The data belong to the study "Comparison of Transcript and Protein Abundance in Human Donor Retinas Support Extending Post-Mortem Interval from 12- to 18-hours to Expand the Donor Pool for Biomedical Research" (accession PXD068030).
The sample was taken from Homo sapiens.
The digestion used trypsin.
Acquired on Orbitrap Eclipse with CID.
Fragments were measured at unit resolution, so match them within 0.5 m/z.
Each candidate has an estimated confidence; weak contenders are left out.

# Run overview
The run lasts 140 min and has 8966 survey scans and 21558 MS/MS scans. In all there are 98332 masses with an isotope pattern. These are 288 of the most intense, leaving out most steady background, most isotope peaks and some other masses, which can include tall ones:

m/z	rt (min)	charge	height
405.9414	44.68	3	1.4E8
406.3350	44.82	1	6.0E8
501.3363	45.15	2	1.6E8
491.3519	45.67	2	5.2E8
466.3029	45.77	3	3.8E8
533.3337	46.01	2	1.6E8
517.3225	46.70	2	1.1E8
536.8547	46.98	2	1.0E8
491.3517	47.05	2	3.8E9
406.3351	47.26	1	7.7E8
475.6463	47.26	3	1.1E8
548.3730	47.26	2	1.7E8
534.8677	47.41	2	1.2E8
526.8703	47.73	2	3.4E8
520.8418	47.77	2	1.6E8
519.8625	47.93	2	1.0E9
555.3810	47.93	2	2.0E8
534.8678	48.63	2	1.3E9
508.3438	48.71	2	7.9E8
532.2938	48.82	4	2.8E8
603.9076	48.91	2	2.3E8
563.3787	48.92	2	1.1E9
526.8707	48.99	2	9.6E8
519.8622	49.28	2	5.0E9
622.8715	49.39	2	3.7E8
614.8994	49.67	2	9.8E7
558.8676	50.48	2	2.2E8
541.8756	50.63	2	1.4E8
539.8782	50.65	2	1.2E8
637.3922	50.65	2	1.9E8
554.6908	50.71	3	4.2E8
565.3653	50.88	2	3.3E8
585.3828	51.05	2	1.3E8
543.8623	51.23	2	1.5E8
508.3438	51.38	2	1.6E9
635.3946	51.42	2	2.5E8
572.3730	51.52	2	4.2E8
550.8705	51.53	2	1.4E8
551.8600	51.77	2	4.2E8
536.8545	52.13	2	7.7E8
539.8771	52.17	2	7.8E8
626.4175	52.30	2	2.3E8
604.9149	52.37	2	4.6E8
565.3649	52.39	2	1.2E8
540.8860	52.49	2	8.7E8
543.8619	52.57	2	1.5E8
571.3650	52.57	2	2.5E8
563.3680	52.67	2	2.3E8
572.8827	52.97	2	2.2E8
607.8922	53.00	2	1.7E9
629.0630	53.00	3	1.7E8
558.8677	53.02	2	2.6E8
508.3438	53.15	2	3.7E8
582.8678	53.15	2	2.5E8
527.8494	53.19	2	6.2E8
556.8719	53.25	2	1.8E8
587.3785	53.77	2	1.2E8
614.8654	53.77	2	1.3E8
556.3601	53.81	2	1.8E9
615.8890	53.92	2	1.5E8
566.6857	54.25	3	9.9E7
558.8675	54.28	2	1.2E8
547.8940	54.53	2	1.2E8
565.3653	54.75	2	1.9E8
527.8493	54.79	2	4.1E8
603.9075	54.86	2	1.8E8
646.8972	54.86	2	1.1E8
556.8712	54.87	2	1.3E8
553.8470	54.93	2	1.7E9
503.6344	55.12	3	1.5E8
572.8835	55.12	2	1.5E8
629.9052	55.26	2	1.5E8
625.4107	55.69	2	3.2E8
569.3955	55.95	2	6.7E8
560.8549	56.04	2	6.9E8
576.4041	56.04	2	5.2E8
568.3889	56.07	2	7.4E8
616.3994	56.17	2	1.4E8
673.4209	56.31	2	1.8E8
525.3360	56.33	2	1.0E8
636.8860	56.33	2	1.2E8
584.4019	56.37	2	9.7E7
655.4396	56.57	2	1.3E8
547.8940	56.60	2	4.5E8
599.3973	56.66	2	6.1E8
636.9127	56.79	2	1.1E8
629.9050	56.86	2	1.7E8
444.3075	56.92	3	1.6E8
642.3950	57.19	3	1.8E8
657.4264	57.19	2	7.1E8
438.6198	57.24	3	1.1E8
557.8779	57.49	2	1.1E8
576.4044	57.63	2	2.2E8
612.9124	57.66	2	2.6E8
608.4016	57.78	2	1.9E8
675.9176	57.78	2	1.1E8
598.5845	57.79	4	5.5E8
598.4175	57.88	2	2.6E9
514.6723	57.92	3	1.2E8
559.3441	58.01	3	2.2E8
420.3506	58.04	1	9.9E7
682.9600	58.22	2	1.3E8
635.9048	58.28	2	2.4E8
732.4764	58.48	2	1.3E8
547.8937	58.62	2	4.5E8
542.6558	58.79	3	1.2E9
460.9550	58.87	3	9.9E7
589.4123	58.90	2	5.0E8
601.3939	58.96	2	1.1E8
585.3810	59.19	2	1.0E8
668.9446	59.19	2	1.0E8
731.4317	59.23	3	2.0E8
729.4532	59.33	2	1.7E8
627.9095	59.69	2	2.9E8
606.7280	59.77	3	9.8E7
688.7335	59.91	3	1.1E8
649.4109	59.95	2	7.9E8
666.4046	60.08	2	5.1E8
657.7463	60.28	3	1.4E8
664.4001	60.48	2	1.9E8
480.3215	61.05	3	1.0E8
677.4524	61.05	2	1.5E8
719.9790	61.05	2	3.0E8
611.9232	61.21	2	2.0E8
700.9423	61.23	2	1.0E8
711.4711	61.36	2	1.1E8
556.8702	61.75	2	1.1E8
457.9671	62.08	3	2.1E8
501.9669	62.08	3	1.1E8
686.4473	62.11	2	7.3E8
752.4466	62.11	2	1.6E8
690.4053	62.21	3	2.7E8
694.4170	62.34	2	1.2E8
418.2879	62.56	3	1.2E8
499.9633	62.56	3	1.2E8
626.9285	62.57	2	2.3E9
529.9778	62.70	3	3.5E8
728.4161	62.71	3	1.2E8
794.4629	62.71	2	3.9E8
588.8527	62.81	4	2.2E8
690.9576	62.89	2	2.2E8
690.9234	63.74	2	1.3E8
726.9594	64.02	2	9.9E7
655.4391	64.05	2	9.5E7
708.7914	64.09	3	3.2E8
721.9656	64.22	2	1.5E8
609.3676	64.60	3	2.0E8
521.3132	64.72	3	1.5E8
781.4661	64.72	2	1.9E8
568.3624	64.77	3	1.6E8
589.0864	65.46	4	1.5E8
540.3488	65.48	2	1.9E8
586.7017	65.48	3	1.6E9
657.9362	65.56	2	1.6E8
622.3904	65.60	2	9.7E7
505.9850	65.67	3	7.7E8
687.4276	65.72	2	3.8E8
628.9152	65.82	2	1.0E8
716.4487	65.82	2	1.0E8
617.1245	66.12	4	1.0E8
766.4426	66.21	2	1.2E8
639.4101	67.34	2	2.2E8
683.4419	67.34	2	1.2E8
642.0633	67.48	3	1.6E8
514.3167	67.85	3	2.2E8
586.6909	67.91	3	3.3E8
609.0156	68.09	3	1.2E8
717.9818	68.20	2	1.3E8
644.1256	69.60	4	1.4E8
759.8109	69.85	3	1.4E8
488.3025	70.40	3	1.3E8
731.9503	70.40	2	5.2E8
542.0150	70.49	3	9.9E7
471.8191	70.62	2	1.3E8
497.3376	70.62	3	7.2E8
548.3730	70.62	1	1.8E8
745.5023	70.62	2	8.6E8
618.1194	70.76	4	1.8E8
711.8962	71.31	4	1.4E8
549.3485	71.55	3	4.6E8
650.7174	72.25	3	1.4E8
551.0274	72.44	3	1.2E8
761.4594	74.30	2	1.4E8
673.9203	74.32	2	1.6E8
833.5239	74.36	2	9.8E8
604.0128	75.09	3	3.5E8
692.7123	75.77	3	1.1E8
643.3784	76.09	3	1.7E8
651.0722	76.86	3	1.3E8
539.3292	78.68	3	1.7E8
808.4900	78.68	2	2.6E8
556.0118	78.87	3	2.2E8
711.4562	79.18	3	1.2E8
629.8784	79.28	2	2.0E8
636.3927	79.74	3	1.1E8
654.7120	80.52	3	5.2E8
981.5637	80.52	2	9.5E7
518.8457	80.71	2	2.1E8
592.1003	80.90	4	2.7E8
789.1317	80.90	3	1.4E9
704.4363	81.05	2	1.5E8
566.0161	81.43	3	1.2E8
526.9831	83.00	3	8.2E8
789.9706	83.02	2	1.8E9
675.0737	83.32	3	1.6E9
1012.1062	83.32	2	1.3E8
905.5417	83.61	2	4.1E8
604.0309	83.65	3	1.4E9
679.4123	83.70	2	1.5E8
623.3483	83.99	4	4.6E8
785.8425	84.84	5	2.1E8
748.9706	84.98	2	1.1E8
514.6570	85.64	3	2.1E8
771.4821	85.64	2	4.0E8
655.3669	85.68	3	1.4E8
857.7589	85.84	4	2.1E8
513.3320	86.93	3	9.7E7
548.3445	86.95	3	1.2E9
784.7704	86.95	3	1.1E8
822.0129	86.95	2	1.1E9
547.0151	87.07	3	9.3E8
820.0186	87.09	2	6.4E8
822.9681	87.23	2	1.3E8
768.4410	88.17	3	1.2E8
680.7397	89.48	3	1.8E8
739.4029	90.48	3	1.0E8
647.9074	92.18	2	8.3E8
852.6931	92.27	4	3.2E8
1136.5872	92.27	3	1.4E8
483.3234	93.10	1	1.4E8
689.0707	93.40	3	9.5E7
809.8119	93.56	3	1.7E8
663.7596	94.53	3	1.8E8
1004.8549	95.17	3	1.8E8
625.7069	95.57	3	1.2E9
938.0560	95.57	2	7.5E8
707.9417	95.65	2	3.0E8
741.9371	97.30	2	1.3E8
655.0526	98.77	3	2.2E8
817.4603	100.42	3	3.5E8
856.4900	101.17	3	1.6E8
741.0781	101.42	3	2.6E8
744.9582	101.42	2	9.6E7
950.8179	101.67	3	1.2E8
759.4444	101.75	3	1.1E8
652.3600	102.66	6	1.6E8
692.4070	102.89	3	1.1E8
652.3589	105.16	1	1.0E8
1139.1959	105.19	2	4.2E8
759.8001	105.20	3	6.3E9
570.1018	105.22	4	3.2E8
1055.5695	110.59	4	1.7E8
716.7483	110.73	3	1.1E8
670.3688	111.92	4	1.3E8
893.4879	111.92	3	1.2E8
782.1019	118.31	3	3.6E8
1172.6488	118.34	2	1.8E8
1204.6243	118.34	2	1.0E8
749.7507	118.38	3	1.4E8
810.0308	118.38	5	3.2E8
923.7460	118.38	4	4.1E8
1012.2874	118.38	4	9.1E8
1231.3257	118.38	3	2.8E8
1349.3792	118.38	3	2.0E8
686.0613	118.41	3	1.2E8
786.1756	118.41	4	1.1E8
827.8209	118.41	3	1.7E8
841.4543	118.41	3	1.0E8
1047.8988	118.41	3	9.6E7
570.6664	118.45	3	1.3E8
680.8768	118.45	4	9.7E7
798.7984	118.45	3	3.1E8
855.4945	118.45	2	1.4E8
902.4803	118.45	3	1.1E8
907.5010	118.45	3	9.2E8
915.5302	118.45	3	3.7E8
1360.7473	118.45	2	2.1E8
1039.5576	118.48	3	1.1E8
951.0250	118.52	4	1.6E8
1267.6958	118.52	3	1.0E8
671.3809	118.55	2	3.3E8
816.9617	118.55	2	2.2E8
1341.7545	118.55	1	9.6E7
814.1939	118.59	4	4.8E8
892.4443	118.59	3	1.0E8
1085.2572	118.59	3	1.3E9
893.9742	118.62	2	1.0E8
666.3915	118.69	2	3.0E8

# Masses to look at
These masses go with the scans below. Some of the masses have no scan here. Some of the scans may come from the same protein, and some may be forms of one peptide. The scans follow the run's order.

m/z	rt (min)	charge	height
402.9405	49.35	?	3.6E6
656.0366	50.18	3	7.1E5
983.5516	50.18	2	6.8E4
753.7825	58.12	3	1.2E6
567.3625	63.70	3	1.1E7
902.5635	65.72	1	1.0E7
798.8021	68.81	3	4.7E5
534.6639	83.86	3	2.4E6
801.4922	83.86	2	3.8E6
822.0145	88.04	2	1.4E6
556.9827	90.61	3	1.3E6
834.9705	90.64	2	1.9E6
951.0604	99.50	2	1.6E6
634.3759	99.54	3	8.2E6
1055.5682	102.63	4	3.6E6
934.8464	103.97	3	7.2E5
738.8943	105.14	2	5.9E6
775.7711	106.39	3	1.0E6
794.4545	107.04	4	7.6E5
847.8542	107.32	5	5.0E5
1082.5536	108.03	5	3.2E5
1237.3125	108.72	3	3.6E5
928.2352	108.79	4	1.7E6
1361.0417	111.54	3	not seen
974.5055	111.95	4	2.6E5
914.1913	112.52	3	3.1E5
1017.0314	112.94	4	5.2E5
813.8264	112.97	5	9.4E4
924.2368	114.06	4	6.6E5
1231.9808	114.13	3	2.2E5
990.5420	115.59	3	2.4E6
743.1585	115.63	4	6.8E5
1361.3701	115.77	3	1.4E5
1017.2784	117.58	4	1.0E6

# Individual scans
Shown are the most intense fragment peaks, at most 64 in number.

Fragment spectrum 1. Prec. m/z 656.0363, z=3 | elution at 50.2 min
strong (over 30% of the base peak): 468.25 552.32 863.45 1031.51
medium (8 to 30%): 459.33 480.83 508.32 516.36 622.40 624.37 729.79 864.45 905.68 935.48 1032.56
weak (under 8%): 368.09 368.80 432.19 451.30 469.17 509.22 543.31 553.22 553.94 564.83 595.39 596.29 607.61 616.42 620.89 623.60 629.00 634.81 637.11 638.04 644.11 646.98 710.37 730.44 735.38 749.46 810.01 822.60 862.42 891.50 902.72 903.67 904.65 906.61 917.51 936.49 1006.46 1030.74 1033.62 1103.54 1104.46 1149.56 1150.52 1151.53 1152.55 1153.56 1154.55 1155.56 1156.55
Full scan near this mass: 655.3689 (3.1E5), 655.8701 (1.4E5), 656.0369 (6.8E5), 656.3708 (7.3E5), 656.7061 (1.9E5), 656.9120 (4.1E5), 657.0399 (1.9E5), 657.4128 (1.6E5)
Marked peaks:
m/z 451.30: y1
m/z 459.33: y6-H2O^2+
m/z 468.25: y6^2+
m/z 480.83: b6^2+
m/z 508.32: y2
m/z 509.22: y2 M+1
m/z 516.36: b7^2+
m/z 552.32: y8^2+
m/z 595.39: y3
m/z 596.29: y3 M+1
m/z 616.42: y9^2+
m/z 622.40: b3
m/z 710.37: y4
m/z 735.38: b4
m/z 863.45: b5
m/z 864.45: b5 M+1
m/z 935.48: y6
m/z 936.49: y6 M+1
m/z 1006.46: y7
m/z 1031.51: b7
m/z 1032.56: b7 M+1
m/z 1103.54: y8
m/z 1104.46: y8 M+1
Plausible peptides:
#1 [TMTpro]-SVMLQPAPQDSGK[TMTpro]	99%

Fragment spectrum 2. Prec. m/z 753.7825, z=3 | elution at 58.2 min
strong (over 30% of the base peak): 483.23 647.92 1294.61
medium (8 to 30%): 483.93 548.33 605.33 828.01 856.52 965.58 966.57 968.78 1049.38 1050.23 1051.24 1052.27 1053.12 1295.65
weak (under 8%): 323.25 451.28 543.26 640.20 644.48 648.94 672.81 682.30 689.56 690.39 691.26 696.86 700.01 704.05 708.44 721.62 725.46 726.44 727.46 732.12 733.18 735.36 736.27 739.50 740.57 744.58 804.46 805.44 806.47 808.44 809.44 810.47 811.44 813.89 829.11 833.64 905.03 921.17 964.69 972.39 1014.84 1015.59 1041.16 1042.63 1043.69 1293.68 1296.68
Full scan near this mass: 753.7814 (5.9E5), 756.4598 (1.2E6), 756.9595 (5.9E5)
Marked peaks:
m/z 451.28: y1
m/z 483.23: b3^2+
m/z 548.33: y2
m/z 605.33: y3
m/z 644.48: b6^2+
m/z 647.92: y9^2+
m/z 735.36: y4-NH3
m/z 828.01: b9^2+
m/z 856.52: b10^2+
m/z 905.03: b11^2+
m/z 965.58: b3
m/z 966.57: b3 M+1
m/z 972.39: y6
m/z 1294.61: y9
m/z 1295.65: y9 M+1
Plausible peptides:
#1 [TMTpro]-LK[TMTpro]DPPQGYFGPK[TMTpro]	99%

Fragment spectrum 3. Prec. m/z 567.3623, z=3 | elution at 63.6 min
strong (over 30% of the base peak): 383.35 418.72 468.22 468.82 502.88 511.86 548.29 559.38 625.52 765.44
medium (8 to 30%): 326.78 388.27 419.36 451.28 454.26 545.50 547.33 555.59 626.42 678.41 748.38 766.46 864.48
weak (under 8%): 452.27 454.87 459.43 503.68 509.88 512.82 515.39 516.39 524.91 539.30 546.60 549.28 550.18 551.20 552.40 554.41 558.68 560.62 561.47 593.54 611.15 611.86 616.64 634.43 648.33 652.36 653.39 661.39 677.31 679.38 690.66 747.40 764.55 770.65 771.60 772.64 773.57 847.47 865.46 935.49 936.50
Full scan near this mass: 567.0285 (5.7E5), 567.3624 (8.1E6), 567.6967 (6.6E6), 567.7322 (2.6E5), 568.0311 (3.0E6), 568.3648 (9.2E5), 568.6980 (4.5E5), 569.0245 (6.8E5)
Marked peaks:
m/z 326.78: b3^2+
m/z 383.35: b4^2+ or y4^2+
m/z 418.72: b5^2+
m/z 451.28: y1
m/z 452.27: y1 M+1
m/z 468.22: y6^2+ or b6^2+
m/z 502.88: b7-H2O^2+
m/z 511.86: b7^2+
m/z 515.39: b2
m/z 516.39: b2 M+1
m/z 524.91: y7^2+
m/z 547.33: y2-H2O
m/z 548.29: y2-NH3
m/z 549.28: y2-NH3 M+1
m/z 559.38: b8-H2O^2+
m/z 625.52: b9^2+
m/z 652.36: b3
m/z 653.39: b3 M+1
m/z 661.39: y3-NH3
m/z 678.41: y3
m/z 679.38: y3 M+1
m/z 748.38: y4-NH3
m/z 765.44: y4 or b4
m/z 864.48: y5
m/z 865.46: y5 M+1
Plausible peptides:
#1 [TMTpro]-PLHLAVSLNK[TMTpro]	99%

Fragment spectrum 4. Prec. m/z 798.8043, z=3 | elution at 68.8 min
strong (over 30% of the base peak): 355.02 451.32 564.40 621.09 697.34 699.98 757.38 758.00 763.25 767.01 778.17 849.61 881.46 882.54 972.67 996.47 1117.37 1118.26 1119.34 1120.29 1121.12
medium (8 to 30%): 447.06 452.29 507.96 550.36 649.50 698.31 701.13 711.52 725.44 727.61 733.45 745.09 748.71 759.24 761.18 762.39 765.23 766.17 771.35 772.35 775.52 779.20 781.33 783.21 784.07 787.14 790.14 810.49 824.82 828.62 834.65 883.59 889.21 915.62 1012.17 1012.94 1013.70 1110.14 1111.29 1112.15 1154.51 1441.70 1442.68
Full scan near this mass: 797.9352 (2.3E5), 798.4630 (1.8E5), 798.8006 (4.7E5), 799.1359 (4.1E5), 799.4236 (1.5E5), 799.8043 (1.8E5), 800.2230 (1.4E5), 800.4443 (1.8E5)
Marked peaks:
m/z 451.32: y1
m/z 452.29: y1 M+1
m/z 507.96: b3^2+
m/z 564.40: b4^2+
m/z 621.09: b5^2+
m/z 649.50: b6^2+
m/z 697.34: y3
m/z 698.31: y3 M+1
m/z 699.98: b7^2+
m/z 757.38: b8^2+
m/z 784.07: b9-H2O^2+
m/z 810.49: y4
m/z 849.61: b10^2+
m/z 881.46: y5
m/z 882.54: y5 M+1
m/z 972.67: b12^2+
m/z 996.47: y6
m/z 1154.51: y8
Plausible peptides:
#1 [TMTpro]-K[TMTpro]YNILGTN[Deamidated]AIMDK[TMTpro]	98%

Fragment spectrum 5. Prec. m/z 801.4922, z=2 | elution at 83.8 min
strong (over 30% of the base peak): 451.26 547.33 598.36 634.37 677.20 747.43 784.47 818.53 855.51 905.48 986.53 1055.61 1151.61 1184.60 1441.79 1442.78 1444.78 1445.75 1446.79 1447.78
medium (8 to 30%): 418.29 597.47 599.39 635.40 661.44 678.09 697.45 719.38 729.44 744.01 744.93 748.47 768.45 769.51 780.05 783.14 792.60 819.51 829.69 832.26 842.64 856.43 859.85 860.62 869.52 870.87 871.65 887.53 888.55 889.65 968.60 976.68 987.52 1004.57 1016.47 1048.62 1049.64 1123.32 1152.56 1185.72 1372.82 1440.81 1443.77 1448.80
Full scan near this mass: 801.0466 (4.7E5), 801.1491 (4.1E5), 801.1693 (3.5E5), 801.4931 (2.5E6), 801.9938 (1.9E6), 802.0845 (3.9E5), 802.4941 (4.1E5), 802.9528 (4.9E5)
Marked peaks:
m/z 418.29: b1
m/z 451.26: y1
m/z 547.33: b2
m/z 598.36: y2
m/z 599.39: y2 M+1
m/z 634.37: b3
m/z 635.40: b3 M+1
m/z 697.45: y3
m/z 729.44: b4-H2O
m/z 747.43: b4
m/z 748.47: b4 M+1
m/z 784.47: y4
m/z 792.60: parent-H2O^2+
m/z 818.53: b5
m/z 819.51: b5 M+1
m/z 855.51: y5
m/z 856.43: y5 M+1
m/z 887.53: b6-H2O
m/z 905.48: b6
m/z 968.60: y6
m/z 986.53: b7-H2O
m/z 987.52: b7-H2O M+1
m/z 1004.57: b7
m/z 1055.61: y7
m/z 1151.61: b8
m/z 1152.56: b8 M+1
m/z 1184.60: y8
m/z 1185.72: y8 M+1
Plausible peptides:
#1 [TMTpro]-LESIASVFK[TMTpro]	99%

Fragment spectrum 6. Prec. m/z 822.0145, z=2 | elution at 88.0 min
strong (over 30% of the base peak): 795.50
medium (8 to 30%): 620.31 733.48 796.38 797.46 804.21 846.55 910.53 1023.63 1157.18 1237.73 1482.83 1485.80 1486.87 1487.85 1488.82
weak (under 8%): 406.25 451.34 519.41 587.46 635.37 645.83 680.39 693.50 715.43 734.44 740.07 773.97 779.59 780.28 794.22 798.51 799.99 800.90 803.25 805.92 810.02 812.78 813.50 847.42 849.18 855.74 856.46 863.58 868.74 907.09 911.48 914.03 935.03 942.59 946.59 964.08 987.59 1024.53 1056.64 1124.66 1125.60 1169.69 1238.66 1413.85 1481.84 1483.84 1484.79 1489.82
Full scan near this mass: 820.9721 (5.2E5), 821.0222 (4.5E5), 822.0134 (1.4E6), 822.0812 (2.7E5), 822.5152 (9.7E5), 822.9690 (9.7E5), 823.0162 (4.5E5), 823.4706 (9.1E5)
Marked peaks:
m/z 406.25: b1
m/z 519.41: b2
m/z 587.46: y5
m/z 620.31: b3
m/z 715.43: b4-H2O
m/z 733.48: b4
m/z 734.44: b4 M+1
m/z 797.46: y7
m/z 798.51: y7 M+1
m/z 846.55: b5
m/z 847.42: b5 M+1
m/z 910.53: y8
m/z 911.48: y8 M+1
m/z 1023.63: y9
m/z 1024.53: y9 M+1
m/z 1056.64: b7
m/z 1124.66: y10
m/z 1125.60: y10 M+1
m/z 1169.69: b8
m/z 1237.73: y11
m/z 1238.66: y11 M+1
Plausible peptides:
#1 [TMTpro]-TLTLLPLLANNR	99%

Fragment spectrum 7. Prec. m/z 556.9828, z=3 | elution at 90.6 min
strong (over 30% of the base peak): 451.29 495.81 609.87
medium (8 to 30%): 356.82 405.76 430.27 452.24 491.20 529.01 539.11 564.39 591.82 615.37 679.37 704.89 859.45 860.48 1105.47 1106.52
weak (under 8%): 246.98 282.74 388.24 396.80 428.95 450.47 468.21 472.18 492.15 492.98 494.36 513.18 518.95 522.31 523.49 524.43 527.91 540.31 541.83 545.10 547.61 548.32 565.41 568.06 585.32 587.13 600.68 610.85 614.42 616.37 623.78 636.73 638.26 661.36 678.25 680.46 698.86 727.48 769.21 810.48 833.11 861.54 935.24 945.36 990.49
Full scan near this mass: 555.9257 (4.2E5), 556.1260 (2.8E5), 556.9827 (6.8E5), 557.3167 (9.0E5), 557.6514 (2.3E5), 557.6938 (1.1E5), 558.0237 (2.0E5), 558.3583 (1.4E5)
Marked peaks:
m/z 356.82: b3^2+
m/z 405.76: y4^2+
m/z 430.27: b4^2+
m/z 451.29: y1
m/z 452.24: y1 M+1
m/z 468.21: b1
m/z 495.81: b5^2+
m/z 527.91: y6^2+
m/z 564.39: y2
m/z 565.41: y2 M+1
m/z 609.87: b7^2+
m/z 615.37: b2
m/z 616.37: b2 M+1
m/z 661.36: y3-H2O
m/z 679.37: y3
m/z 680.46: y3 M+1
m/z 810.48: y4
m/z 859.45: b4
m/z 860.48: b4 M+1
m/z 990.49: b5
m/z 1105.47: b6
m/z 1106.52: b6 M+1
Plausible peptides:
#1 [TMTpro]-YFPFMDLK[TMTpro]	99%

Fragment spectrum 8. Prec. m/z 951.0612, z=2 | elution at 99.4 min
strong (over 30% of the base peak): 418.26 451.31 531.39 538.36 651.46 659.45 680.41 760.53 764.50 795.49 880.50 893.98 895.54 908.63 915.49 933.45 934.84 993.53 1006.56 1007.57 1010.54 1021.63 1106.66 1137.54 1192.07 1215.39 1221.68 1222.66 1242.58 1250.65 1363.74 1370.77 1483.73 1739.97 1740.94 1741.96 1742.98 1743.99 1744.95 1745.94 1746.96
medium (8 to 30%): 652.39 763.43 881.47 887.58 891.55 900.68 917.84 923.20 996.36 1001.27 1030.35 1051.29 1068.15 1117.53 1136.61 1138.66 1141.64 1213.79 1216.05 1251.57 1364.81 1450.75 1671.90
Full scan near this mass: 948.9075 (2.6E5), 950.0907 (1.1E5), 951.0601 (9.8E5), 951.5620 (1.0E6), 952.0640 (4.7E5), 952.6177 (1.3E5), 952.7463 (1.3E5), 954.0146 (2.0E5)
Marked peaks:
m/z 418.26: b1
m/z 451.31: y1
m/z 531.39: b2
m/z 538.36: y2
m/z 651.46: y3
m/z 652.39: y3 M+1
m/z 659.45: b3
m/z 760.53: b4
m/z 764.50: y4
m/z 891.55: b5
m/z 895.54: y5
m/z 1006.56: b6
m/z 1007.57: b6 M+1
m/z 1010.54: y6
m/z 1137.54: b7
m/z 1138.66: b7 M+1
m/z 1141.64: y7
m/z 1242.58: y8
m/z 1250.65: b8
m/z 1251.57: b8 M+1
m/z 1363.74: b9
m/z 1364.81: b9 M+1
m/z 1370.77: y9
m/z 1450.75: b10
m/z 1483.73: y10
Plausible peptides:
#1 [TMTpro]-LLQTMDMIISK[TMTpro]	99%

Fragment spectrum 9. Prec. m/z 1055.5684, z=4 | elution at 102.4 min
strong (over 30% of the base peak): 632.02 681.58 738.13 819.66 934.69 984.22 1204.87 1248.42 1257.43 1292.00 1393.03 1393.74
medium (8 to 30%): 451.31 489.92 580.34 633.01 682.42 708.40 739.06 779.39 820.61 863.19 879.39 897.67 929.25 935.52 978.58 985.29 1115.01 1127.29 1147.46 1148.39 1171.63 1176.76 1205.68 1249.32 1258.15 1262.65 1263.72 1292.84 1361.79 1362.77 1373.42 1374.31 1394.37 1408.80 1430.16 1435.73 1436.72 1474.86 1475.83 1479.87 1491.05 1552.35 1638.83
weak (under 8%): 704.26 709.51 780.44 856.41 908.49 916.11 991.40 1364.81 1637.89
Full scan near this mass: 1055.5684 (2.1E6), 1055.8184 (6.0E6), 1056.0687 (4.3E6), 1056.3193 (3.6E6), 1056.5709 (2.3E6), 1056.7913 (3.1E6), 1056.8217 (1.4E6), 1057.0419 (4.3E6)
Marked peaks:
m/z 451.31: y1
m/z 580.34: y2
m/z 632.02: b9^2+
m/z 681.58: b10^2+
m/z 708.40: y3
m/z 709.51: y3 M+1
m/z 738.13: b11^2+
m/z 779.39: y4
m/z 780.44: y4 M+1
m/z 819.66: b12^2+
m/z 863.19: b13^2+
m/z 879.39: b5
m/z 897.67: b14-H2O^2+
m/z 908.49: y5
m/z 916.11: y18^3+
m/z 934.69: y11^2+
m/z 978.58: b6
m/z 984.22: y12^2+
m/z 1127.29: b17^2+
m/z 1147.46: y14^2+
m/z 1176.76: b18^2+
m/z 1204.87: y15^2+
m/z 1248.42: y16^2+
m/z 1262.65: b9
m/z 1263.72: b9 M+1
m/z 1292.00: y17^2+
m/z 1361.79: b10
m/z 1362.77: b10 M+1
m/z 1373.42: y18^2+
m/z 1393.03: b19^2+
m/z 1430.16: y19^2+
m/z 1435.73: y10
m/z 1436.72: y10 M+1
m/z 1474.86: b11
m/z 1475.83: b11 M+1
m/z 1491.05: b21^2+
m/z 1637.89: b12
m/z 1638.83: b12 M+1
Plausible peptides:
#1 [TMTpro]-AFVEQVANVVLYSSDYYVK[TMTpro]PVAMEEAQEK[TMTpro]	99%

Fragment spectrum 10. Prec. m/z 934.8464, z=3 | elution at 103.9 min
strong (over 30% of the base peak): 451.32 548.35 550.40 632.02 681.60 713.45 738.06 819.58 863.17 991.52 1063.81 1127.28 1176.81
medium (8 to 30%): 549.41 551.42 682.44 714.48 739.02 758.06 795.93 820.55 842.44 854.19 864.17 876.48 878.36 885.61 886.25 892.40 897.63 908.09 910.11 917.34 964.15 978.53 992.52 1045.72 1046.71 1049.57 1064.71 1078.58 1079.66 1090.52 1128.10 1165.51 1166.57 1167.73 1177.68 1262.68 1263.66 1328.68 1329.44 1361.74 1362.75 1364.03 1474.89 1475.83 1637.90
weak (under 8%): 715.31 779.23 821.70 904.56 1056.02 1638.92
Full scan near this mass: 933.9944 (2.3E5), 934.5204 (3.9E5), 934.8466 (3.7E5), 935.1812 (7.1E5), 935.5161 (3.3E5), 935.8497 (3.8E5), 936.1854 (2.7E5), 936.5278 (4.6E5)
Relative to scan 9, this peptide measures about 1416.73 Da lighter. Shared peaks include scan 9's b11, b11^2+, b12, b12^2+, b13^2+, b17^2+, b18^2+ and y1.
Marked peaks:
m/z 451.32: y1
m/z 550.40: y2
m/z 551.42: y2 M+1
m/z 632.02: b9^2+
m/z 681.60: b10^2+
m/z 713.45: y3
m/z 714.48: y3 M+1
m/z 738.06: b11^2+
m/z 819.58: b12^2+
m/z 854.19: b13-H2O^2+
m/z 863.17: b13^2+
m/z 876.48: y4
m/z 897.63: b14-H2O^2+
m/z 964.15: b15^2+
m/z 978.53: b6
m/z 991.52: y5
m/z 992.52: y5 M+1
m/z 1045.72: b16^2+
m/z 1049.57: b7
m/z 1078.58: y6
m/z 1079.66: y6 M+1
m/z 1127.28: b17^2+
m/z 1165.51: y7
m/z 1166.57: y7 M+1
m/z 1176.81: b18^2+
m/z 1262.68: b9
m/z 1263.66: b9 M+1
m/z 1328.68: y8
m/z 1361.74: b10
m/z 1362.75: b10 M+1
m/z 1474.89: b11
m/z 1475.83: b11 M+1
m/z 1637.90: b12
m/z 1638.92: b12 M+1
Plausible peptides:
#1 [TMTpro]-AFVEQVANVVLYSSDYYVK[TMTpro]	99%

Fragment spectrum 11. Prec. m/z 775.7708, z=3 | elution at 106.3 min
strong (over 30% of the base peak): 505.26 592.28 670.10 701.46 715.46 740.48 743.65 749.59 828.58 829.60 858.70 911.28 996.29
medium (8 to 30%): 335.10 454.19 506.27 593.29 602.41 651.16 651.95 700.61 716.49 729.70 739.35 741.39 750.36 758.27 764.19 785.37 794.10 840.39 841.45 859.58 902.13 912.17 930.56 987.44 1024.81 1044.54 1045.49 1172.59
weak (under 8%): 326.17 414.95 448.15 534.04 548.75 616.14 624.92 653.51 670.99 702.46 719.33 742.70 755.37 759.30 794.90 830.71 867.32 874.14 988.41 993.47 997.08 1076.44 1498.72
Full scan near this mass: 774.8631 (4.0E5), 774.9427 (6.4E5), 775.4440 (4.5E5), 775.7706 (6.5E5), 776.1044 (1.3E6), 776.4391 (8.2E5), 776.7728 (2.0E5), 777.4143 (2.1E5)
Marked peaks:
m/z 335.10: y2
m/z 448.15: y3
m/z 505.26: y4
m/z 506.27: y4 M+1
m/z 592.28: y5
m/z 593.29: y5 M+1
m/z 602.41: b3
m/z 651.16: y11^2+
m/z 670.10: b10^2+
m/z 700.61: y12^2+
m/z 715.46: b4
m/z 716.49: b4 M+1
m/z 739.35: y6
m/z 740.48: y13-H2O^2+
m/z 743.65: b11^2+
m/z 749.59: y13^2+
m/z 794.10: b12^2+
m/z 828.58: b5
m/z 829.60: b5 M+1
m/z 840.39: y7
m/z 841.45: y7 M+1
m/z 858.70: b13-H2O^2+
m/z 902.13: b14-H2O^2+
m/z 911.28: b14^2+
m/z 930.56: b15-H2O^2+
m/z 987.44: y8
m/z 988.41: y8 M+1
m/z 996.29: b16^2+
m/z 1024.81: b7
m/z 1044.54: y9
m/z 1045.49: y9 M+1
m/z 1172.59: y10
Plausible peptides:
#1 [TMTpro]-ALLLLPVEQGFTFSGIC[Carbamidomethyl]R	99%

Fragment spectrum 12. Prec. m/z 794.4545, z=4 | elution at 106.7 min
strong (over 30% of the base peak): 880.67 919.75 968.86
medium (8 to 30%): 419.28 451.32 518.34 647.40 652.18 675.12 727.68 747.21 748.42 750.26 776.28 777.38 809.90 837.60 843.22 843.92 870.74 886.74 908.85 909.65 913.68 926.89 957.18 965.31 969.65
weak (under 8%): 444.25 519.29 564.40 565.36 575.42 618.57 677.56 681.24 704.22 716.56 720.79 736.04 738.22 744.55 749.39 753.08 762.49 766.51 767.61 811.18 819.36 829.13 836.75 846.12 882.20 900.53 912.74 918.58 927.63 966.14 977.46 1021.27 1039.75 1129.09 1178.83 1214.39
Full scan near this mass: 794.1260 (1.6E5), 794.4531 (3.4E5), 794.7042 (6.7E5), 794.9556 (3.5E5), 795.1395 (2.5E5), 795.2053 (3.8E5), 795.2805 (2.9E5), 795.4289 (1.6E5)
Marked peaks:
m/z 419.28: y3
m/z 518.34: y4
m/z 519.29: y4 M+1
m/z 647.40: y5
m/z 819.36: y7
m/z 836.75: b2
m/z 870.74: b11^2+
m/z 900.53: y8-H2O
m/z 968.86: b13-H2O^2+
m/z 1021.27: b14^2+
m/z 1178.83: b17^2+
m/z 1214.39: b18^2+
Plausible peptides:
#1 [TMTpro]-VK[TMTpro]LTVSGFLGELTSSEVATEVPFR	99%

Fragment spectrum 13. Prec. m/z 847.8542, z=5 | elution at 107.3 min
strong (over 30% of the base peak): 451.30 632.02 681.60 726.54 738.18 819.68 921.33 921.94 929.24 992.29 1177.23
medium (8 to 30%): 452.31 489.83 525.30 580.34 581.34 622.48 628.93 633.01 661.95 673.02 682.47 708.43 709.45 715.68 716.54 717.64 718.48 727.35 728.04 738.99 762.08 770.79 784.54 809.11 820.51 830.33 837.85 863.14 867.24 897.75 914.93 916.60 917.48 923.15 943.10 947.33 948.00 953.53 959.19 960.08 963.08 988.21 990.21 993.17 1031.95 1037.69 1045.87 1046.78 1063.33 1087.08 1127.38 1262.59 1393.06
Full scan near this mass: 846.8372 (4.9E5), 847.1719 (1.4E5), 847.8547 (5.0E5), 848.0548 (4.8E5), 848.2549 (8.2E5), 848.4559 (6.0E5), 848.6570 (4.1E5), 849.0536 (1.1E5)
Compared with scan 9, this peptide measures about 15.99 Da heavier. The peaks in common include that scan's b10^2+, b11^2+, b12^2+, b17^2+, b19^2+, y1, y2 and y3. Shifted by that mass, divided by the ion's charge: scan 9's y18^3+ to 921.33.
Marked peaks:
m/z 451.30: y1
m/z 452.31: y1 M+1
m/z 580.34: y2
m/z 581.34: y2 M+1
m/z 622.48: b3
m/z 632.02: b9^2+
m/z 681.60: b10^2+
m/z 708.43: y3
m/z 726.54: y10^2+
m/z 738.18: b11^2+
m/z 819.68: b12^2+
m/z 921.33: y18^3+
m/z 992.29: y12^2+ or y20^3+
m/z 1037.69: y6
m/z 1045.87: b16^2+
m/z 1127.38: b17^2+
m/z 1262.59: b9
m/z 1393.06: b19^2+
Plausible peptides:
#1 [TMTpro]-AFVEQVANVVLYSSDYYVK[TMTpro]PVAM[Oxidation]EEAQEK[TMTpro]	99%

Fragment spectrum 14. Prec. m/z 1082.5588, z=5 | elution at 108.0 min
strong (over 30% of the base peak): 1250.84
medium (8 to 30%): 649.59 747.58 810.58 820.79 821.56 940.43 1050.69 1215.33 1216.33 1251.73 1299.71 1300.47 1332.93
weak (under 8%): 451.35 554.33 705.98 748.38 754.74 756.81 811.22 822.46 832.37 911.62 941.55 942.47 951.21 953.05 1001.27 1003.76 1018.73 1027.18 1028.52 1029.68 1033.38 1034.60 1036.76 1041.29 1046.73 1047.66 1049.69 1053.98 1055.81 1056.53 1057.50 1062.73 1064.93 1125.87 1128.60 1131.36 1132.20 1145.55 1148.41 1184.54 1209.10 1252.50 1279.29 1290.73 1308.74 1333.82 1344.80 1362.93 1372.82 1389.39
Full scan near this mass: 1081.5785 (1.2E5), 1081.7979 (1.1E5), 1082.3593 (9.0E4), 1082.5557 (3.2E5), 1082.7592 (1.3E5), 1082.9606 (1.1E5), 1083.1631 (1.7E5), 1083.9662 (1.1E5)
Marked peaks:
m/z 451.35: y1
m/z 649.59: b9^2+
m/z 940.43: b6
m/z 1184.54: b8
m/z 1215.33: y17^2+
m/z 1299.71: y29^3+
m/z 1344.80: y9
Plausible peptides:
#1 [TMTpro]-LGSNTYPFLLTFPDYLPC[Carbamidomethyl]SVM[Oxidation]LQPAPQDSGK[TMTpro]SC[Carbamidomethyl]GVDFEVK[TMTpro] picked at isotope +2	90%

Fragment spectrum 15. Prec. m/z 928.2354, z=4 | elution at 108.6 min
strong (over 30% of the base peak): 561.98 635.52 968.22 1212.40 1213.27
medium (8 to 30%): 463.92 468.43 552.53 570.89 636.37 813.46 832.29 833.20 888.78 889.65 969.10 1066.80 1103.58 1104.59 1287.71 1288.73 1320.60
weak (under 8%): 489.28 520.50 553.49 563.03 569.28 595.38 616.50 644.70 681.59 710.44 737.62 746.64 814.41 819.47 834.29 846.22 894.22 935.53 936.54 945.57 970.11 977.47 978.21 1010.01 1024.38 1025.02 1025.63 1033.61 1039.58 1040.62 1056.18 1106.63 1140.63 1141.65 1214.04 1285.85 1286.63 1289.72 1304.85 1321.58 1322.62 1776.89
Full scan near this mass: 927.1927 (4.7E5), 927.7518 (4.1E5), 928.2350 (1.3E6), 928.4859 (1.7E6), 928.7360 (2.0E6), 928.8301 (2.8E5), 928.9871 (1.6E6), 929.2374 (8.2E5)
Relative to scan 1, this peptide measures about 1743.83 Da heavier. The peaks in common include that scan's y3, y4, y6, y6^2+, y8, y8^2+ and y9^2+.
Marked peaks:
m/z 463.92: b5^2+
m/z 468.43: y6^2+
m/z 552.53: y8^2+
m/z 569.28: b2
m/z 570.89: b7^2+
m/z 595.38: y3
m/z 616.50: y9^2+
m/z 710.44: y4
m/z 813.46: b4
m/z 814.41: b4 M+1
m/z 832.29: b11^2+
m/z 888.78: b12^2+
m/z 935.53: y6
m/z 968.22: y15^2+
m/z 1039.58: b6
m/z 1040.62: b6 M+1
m/z 1103.58: y8
m/z 1104.59: y8 M+1
m/z 1140.63: b7
m/z 1212.40: y19^2+
m/z 1285.85: y20^2+
m/z 1287.71: b8
m/z 1288.73: b8 M+1
Plausible peptides:
#1 [TMTpro]-TYPFLLTFPDYLPC[Carbamidomethyl]SVM[Oxidation]LQPAPQDSGK[TMTpro]	99%

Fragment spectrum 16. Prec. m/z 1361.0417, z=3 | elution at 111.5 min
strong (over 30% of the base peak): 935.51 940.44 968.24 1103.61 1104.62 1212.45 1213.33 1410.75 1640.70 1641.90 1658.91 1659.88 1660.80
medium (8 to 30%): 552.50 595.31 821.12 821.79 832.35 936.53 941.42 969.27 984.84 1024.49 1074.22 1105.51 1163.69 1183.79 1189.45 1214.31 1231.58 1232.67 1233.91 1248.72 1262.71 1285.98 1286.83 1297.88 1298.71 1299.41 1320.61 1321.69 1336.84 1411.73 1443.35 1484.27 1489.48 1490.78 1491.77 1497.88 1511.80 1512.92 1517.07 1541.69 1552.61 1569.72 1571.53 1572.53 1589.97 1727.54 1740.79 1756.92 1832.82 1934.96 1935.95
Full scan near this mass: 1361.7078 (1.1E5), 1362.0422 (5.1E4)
Compared with scan 15, the neutral mass is about 371.19 Da heavier. The peaks in common include that scan's y3, y6, y8, y8^2+, y15^2+ and y19^2+. Moved by the same mass, divided by the ion's charge: scan 15's b2 to 940.44 (b6 here), b6 to 1410.75 (b10 here), b7 to 1511.80 (b11 here), b8 to 1658.91 (b12 here), b12^2+ to 1074.22 (b16^2+ here).
Marked peaks:
m/z 552.50: y8^2+
m/z 595.31: y3
m/z 935.51: y6
m/z 936.53: y6 M+1
m/z 940.44: b6
m/z 941.42: b6 M+1
m/z 968.24: y15^2+
m/z 1024.49: y16^2+
m/z 1074.22: b16^2+
m/z 1103.61: y8
m/z 1104.62: y8 M+1
m/z 1163.69: y18^2+
m/z 1212.45: y19^2+
m/z 1231.58: y9
m/z 1232.67: y9 M+1
m/z 1410.75: b10
m/z 1411.73: b10 M+1
m/z 1491.77: y11
m/z 1511.80: b11
m/z 1512.92: b11 M+1
m/z 1571.53: y25^2+
m/z 1658.91: b12
m/z 1659.88: y13-H2O
m/z 1660.80: y13-H2O M+1
m/z 1832.82: y30^2+
m/z 1934.96: y15
m/z 1935.95: y15 M+1
Plausible peptides:
#1 [TMTpro]-LGSNTYPFLLTFPDYLPC[Carbamidomethyl]SVM[Oxidation]LQPAPQDSGK[TMTpro]	90%

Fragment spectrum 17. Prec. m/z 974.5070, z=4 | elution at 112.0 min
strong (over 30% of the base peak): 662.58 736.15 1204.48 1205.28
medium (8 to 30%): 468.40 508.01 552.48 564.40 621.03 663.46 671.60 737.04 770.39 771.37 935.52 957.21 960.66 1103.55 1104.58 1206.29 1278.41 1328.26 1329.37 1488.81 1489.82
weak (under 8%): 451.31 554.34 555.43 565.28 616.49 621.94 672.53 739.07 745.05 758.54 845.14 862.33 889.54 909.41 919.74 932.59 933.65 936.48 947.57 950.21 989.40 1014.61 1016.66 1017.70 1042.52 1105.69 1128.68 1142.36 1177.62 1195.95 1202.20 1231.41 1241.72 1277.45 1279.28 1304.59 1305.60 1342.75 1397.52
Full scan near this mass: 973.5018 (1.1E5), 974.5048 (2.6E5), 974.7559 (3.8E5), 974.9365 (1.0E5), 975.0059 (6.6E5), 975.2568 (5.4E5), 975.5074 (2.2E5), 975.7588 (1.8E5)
Against scan 1, this peptide measures about 1928.91 Da heavier. Recurring here: scan 1's y1, y6, y6^2+, y8, y8^2+ and y9^2+.
Marked peaks:
m/z 451.31: y1
m/z 468.40: y6^2+
m/z 508.01: b6^2+
m/z 552.48: y8^2+
m/z 564.40: b7^2+
m/z 616.49: y9^2+
m/z 621.03: b8^2+
m/z 671.60: b9^2+
m/z 770.39: b4
m/z 771.37: b4 M+1
m/z 935.52: y6
m/z 936.48: y6 M+1
m/z 1014.61: b6
m/z 1016.66: y16^2+
m/z 1103.55: y8
m/z 1104.58: y8 M+1
m/z 1204.48: y19^2+
m/z 1328.26: y21^2+
m/z 1488.81: b10
m/z 1489.82: b10 M+1
Plausible peptides:
#1 [TMTpro]-SNTYPFLLTFPDYLPC[Carbamidomethyl]SVMLQPAPQDSGK[TMTpro]	90%

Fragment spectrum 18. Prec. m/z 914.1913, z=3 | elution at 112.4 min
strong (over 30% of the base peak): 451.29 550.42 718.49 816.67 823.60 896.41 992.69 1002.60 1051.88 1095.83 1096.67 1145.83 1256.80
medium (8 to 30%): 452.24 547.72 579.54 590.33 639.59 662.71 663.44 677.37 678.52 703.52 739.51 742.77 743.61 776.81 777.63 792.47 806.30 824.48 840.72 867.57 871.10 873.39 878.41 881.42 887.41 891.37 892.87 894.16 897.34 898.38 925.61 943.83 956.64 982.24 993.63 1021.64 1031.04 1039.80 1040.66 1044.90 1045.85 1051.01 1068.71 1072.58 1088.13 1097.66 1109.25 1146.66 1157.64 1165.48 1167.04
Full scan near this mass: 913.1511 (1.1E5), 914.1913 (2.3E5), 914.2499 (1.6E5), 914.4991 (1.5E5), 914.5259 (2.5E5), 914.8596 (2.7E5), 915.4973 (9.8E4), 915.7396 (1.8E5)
Marked peaks:
m/z 451.29: y1
m/z 452.24: y1 M+1
m/z 550.42: y2
m/z 590.33: b3
m/z 663.44: y3
m/z 703.52: b4
m/z 792.47: y11^2+
m/z 816.67: b5
m/z 823.60: b12^2+
m/z 925.61: b14^2+
m/z 982.24: b15^2+
m/z 1021.64: y6-NH3
m/z 1039.80: b16^2+
m/z 1095.83: y7
m/z 1145.83: b18^2+
m/z 1157.64: b8
m/z 1256.80: b9
Plausible peptides:
#1 [TMTpro]-DAVLLNNIVQNFGM[Oxidation]LDLVK[TMTpro]	99%

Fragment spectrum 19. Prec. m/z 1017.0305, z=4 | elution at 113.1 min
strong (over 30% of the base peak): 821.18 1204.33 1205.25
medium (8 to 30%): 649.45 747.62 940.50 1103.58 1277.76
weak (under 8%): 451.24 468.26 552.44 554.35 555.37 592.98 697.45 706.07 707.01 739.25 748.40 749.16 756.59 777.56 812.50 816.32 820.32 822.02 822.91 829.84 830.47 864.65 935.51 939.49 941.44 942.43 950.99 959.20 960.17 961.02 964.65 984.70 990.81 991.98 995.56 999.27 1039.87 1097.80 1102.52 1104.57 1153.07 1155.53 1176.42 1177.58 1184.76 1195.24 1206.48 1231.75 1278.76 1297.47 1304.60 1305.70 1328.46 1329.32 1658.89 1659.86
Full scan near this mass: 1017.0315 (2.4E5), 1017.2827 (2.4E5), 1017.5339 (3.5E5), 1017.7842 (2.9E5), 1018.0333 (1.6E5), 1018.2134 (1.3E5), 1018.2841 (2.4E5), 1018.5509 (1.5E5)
Against scan 16, this peptide measures about 16.01 Da lighter. Recurring here: that scan's b6, b12, y6, y8 and y8^2+. Moved by the same mass, divided by the ion's charge: that scan's y15^2+ to 960.17, y19^2+ to 1204.33.
Marked peaks:
m/z 468.26: y6^2+
m/z 552.44: y8^2+
m/z 649.45: b9^2+
m/z 747.62: b11-H2O^2+
m/z 821.18: b12-H2O^2+ or y5-NH3
m/z 935.51: y6
m/z 940.50: b6
m/z 941.44: b6 M+1
m/z 960.17: y15^2+
m/z 1103.58: y8
m/z 1104.57: y8 M+1
m/z 1184.76: b8
m/z 1204.33: y19^2+
m/z 1277.76: y20^2+
m/z 1328.46: y21^2+
m/z 1658.89: b12
m/z 1659.86: b12 M+1
Plausible peptides:
#1 [TMTpro]-LGSNTYPFLLTFPDYLPC[Carbamidomethyl]SVMLQPAPQDSGK[TMTpro]	90%

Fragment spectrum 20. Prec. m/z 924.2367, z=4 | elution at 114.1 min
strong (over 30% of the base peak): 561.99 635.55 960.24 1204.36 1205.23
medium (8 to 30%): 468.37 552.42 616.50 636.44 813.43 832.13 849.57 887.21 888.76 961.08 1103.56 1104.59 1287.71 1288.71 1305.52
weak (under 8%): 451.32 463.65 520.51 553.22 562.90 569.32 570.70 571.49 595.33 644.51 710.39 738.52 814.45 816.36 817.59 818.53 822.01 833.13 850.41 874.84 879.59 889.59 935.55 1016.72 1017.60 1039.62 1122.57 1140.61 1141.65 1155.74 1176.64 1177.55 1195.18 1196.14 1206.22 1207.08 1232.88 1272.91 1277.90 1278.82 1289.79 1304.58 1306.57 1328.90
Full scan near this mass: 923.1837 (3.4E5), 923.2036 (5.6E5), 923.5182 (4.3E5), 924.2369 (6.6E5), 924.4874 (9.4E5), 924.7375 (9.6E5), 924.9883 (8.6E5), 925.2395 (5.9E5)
Compared with scan 15, this peptide measures about 15.99 Da lighter. Recurring here: scan 15's b12^2+, y3, y4, y6, y6^2+, y8, y8^2+ and y9^2+. Shifted by that mass, divided by the ion's charge: that scan's y15^2+ to 960.24, y19^2+ to 1204.36.
Marked peaks:
m/z 451.32: y1
m/z 468.37: y6^2+
m/z 552.42: y8^2+
m/z 569.32: b2
m/z 595.33: y3
m/z 616.50: y9^2+
m/z 710.39: y4
m/z 813.43: b4
m/z 814.45: b4 M+1
m/z 888.76: b12^2+
m/z 935.55: y6
m/z 960.24: y15^2+
m/z 1039.62: b6
m/z 1103.56: y8
m/z 1104.59: y8 M+1
m/z 1140.61: b7
m/z 1141.65: b7 M+1
m/z 1155.74: y18^2+
m/z 1204.36: y19^2+
m/z 1287.71: b8
m/z 1288.71: b8 M+1
Plausible peptides:
#1 [TMTpro]-TYPFLLTFPDYLPC[Carbamidomethyl]SVMLQPAPQDSGK[TMTpro]	99%

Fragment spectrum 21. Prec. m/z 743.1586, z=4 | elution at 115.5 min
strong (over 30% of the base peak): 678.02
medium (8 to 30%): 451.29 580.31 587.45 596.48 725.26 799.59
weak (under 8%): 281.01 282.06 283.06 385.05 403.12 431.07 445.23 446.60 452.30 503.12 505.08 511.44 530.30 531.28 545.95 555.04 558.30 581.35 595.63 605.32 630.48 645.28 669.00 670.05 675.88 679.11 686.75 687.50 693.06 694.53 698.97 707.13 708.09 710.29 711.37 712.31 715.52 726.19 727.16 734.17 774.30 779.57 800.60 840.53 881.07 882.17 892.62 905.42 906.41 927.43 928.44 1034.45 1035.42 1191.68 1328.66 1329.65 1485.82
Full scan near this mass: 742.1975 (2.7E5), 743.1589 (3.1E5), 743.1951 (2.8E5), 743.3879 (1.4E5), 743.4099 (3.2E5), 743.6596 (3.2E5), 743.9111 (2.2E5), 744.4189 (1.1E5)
Marked peaks:
m/z 451.29: y1
m/z 452.30: y1 M+1
m/z 580.31: y2
m/z 581.35: y2 M+1
m/z 596.48: b8-H2O^2+
m/z 678.02: b9-H2O^2+
m/z 711.37: y3
m/z 712.31: y3 M+1
m/z 799.59: y11^2+
m/z 881.07: y12^2+
m/z 927.43: y5
m/z 1485.82: b10
Plausible peptides:
#1 [TMTpro]-ILTFLESTYIPPSYISEMEK[TMTpro]	99%

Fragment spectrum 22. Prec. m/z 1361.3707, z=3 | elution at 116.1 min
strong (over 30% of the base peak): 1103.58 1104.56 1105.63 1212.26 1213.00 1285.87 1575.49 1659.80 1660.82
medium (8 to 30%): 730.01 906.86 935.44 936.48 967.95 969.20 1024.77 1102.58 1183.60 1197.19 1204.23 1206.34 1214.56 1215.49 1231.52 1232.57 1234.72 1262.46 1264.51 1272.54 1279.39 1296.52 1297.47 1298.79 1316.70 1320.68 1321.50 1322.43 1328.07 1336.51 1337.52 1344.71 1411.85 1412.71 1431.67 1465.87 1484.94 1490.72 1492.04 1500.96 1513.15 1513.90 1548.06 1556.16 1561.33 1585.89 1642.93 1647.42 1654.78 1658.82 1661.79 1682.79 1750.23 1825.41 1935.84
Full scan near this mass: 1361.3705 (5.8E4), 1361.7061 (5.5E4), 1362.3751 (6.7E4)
Against scan 16, the neutral mass is about 0.99 Da heavier. The peaks in common include that scan's y6, y8, y9, y15^2+, y16^2+ and y19^2+.
Marked peaks:
m/z 935.44: y6
m/z 936.48: y6 M+1
m/z 967.95: y15^2+
m/z 1024.77: y16^2+
m/z 1103.58: y8
m/z 1104.56: y8 M+1
m/z 1212.26: y19^2+
m/z 1214.56: y9-NH3
m/z 1231.52: y9
m/z 1232.57: y9 M+1
m/z 1285.87: y20^2+
m/z 1344.71: y10
m/z 1411.85: b10
m/z 1412.71: b10 M+1
m/z 1490.72: b23^2+
m/z 1659.80: b12
m/z 1660.82: y13-NH3
m/z 1661.79: y13-NH3 M+1
Plausible peptides:
#1 [TMTpro]-LGSN[Deamidated]TYPFLLTFPDYLPC[Carbamidomethyl]SVM[Oxidation]LQPAPQDSGK[TMTpro]	55%
#2 [TMTpro]-LGSNTYPFLLTFPDYLPC[Carbamidomethyl]SVM[Oxidation]LQPAPQDSGK[TMTpro] picked at isotope +1	25%
#3 anything else	20%

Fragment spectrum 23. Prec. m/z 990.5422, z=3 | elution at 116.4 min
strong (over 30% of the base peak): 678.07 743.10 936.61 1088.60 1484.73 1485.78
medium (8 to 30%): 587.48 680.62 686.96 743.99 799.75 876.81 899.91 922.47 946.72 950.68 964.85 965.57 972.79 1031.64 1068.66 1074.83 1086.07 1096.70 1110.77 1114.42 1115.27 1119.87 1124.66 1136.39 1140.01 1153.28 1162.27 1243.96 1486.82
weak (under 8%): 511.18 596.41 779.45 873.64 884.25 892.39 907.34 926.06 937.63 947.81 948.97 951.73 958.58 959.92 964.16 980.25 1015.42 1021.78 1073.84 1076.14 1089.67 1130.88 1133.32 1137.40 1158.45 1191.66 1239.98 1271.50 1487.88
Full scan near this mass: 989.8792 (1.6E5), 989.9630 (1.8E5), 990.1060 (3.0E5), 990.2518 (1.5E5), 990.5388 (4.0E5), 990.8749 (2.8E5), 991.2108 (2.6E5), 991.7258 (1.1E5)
Marked peaks:
m/z 686.96: b9^2+
m/z 743.10: y10^2+
m/z 779.45: b4
m/z 799.75: y11^2+
m/z 884.25: b13^2+
m/z 892.39: b5
m/z 922.47: y13-H2O^2+
m/z 965.57: b14^2+
m/z 1021.78: b6
m/z 1191.66: b8-H2O
m/z 1484.73: y10
Plausible peptides:
#1 [TMTpro]-ILTFLESTYIPPSYISEMEK[TMTpro]	90%

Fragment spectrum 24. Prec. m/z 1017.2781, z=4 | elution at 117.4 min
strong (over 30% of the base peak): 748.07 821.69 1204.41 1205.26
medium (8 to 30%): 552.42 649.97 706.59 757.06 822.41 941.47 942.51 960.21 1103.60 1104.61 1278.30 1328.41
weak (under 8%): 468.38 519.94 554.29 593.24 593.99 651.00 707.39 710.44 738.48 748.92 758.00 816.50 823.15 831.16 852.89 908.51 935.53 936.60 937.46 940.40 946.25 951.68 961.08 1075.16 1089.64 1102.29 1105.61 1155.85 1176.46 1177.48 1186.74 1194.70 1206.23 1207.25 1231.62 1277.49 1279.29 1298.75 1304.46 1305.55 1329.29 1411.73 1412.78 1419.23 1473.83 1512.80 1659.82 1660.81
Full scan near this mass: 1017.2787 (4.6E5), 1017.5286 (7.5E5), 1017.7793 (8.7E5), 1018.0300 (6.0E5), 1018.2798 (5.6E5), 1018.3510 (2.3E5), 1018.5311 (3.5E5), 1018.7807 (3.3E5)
Compared with scan 19, the neutral mass is about 0.99 Da heavier. Recurring here: scan 19's y6, y6^2+, y8, y8^2+, y15^2+, y19^2+ and y21^2+.
Marked peaks:
m/z 468.38: y6^2+
m/z 552.42: y8^2+
m/z 649.97: b9^2+
m/z 706.59: b10^2+
m/z 710.44: y4
m/z 738.48: y11^2+
m/z 757.06: b11^2+
m/z 935.53: y6
m/z 936.60: y6 M+1
m/z 941.47: b6
m/z 942.51: b6 M+1
m/z 960.21: y15^2+
m/z 1103.60: y8
m/z 1104.61: y8 M+1
m/z 1155.85: y18^2+
m/z 1204.41: y19^2+
m/z 1231.62: y9
m/z 1298.75: b9
m/z 1328.41: y21^2+
m/z 1411.73: b10
m/z 1412.78: b10 M+1
m/z 1512.80: b11
m/z 1659.82: b12
m/z 1660.81: b12 M+1
Plausible peptides:
#1 [TMTpro]-LGSN[Deamidated]TYPFLLTFPDYLPC[Carbamidomethyl]SVMLQPAPQDSGK[TMTpro]	80%
#2 anything else	20%

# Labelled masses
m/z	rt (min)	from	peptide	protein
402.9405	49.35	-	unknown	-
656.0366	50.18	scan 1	[TMTpro]-SVMLQPAPQDSGK[TMTpro]	SAG
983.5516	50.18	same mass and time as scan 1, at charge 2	[TMTpro]-SVMLQPAPQDSGK[TMTpro]	SAG
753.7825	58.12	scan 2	[TMTpro]-LK[TMTpro]DPPQGYFGPK[TMTpro]	GPATCH8
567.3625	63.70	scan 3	[TMTpro]-PLHLAVSLNK[TMTpro]	SAG
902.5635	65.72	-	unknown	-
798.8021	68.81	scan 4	[TMTpro]-K[TMTpro]YNILGTN[Deamidated]AIMDK[TMTpro]	HNRNPUL1
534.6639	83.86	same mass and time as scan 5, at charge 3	[TMTpro]-LESIASVFK[TMTpro]	GPATCH8
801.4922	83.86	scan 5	[TMTpro]-LESIASVFK[TMTpro]	GPATCH8
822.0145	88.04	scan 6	[TMTpro]-TLTLLPLLANNR	SAG
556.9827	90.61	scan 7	[TMTpro]-YFPFMDLK[TMTpro]	NUP210
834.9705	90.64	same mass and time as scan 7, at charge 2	[TMTpro]-YFPFMDLK[TMTpro]	NUP210
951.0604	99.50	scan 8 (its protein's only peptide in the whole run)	[TMTpro]-LLQTMDMIISK[TMTpro]	GPR89A (rests on one peptide)
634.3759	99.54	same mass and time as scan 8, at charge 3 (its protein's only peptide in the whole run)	[TMTpro]-LLQTMDMIISK[TMTpro]	GPR89A (rests on one peptide)
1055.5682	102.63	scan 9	[TMTpro]-AFVEQVANVVLYSSDYYVK[TMTpro]PVAMEEAQEK[TMTpro]	SAG
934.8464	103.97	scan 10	[TMTpro]-AFVEQVANVVLYSSDYYVK[TMTpro]	SAG
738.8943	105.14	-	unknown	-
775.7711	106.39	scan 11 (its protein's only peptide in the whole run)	[TMTpro]-ALLLLPVEQGFTFSGIC[Carbamidomethyl]R	NOL9 (rests on one peptide)
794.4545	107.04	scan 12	[TMTpro]-VK[TMTpro]LTVSGFLGELTSSEVATEVPFR	SAG
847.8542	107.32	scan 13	[TMTpro]-AFVEQVANVVLYSSDYYVK[TMTpro]PVAM[Oxidation]EEAQEK[TMTpro]	SAG
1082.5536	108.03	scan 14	[TMTpro]-LGSNTYPFLLTFPDYLPC[Carbamidomethyl]SVM[Oxidation]LQPAPQDSGK[TMTpro]SC[Carbamidomethyl]GVDFEVK[TMTpro] picked at isotope +2	SAG
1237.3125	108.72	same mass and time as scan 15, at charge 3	[TMTpro]-TYPFLLTFPDYLPC[Carbamidomethyl]SVM[Oxidation]LQPAPQDSGK[TMTpro]	SAG
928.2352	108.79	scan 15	[TMTpro]-TYPFLLTFPDYLPC[Carbamidomethyl]SVM[Oxidation]LQPAPQDSGK[TMTpro]	SAG
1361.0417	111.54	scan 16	[TMTpro]-LGSNTYPFLLTFPDYLPC[Carbamidomethyl]SVM[Oxidation]LQPAPQDSGK[TMTpro]	SAG
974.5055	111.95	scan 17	[TMTpro]-SNTYPFLLTFPDYLPC[Carbamidomethyl]SVMLQPAPQDSGK[TMTpro]	SAG
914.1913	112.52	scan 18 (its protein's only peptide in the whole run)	[TMTpro]-DAVLLNNIVQNFGM[Oxidation]LDLVK[TMTpro]	GMEB2 (rests on one peptide)
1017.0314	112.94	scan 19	[TMTpro]-LGSNTYPFLLTFPDYLPC[Carbamidomethyl]SVMLQPAPQDSGK[TMTpro]	SAG
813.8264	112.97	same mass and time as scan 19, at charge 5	[TMTpro]-LGSNTYPFLLTFPDYLPC[Carbamidomethyl]SVMLQPAPQDSGK[TMTpro]	SAG
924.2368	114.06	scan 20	[TMTpro]-TYPFLLTFPDYLPC[Carbamidomethyl]SVMLQPAPQDSGK[TMTpro]	SAG
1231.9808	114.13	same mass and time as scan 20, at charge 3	[TMTpro]-TYPFLLTFPDYLPC[Carbamidomethyl]SVMLQPAPQDSGK[TMTpro]	SAG
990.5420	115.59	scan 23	[TMTpro]-ILTFLESTYIPPSYISEMEK[TMTpro]	NUP210
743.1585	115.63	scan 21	[TMTpro]-ILTFLESTYIPPSYISEMEK[TMTpro]	NUP210
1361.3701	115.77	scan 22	[TMTpro]-LGSN[Deamidated]TYPFLLTFPDYLPC[Carbamidomethyl]SVM[Oxidation]LQPAPQDSGK[TMTpro] (uncertain)	SAG, if the peptide is right
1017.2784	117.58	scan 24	[TMTpro]-LGSN[Deamidated]TYPFLLTFPDYLPC[Carbamidomethyl]SVMLQPAPQDSGK[TMTpro] (uncertain)	SAG, if the peptide is right

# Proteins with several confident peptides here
- Scans 1, 3, 6, 9, 10, 12, 13, 14, 15, 16, 17, 19 and 20: 10 peptides of S-arrestin (SAG, P10523). These scans cover residues 115-154, 206-215, 243-271, 281-292 and 335-358 of its 405 residues. Scans 22 and 24 may belong here too.
- Scans 2 and 5: 2 peptides of G patch domain-containing protein 8 (GPATCH8, Q9UKJ3). These scans cover residues 312-320 and 1123-1134 of its 1502 residues.
- Scans 7, 21 and 23: 2 peptides of Nuclear pore membrane glycoprotein 210 (NUP210, Q8TEM1). These scans cover residues 179-198 and 1013-1020 of its 1887 residues.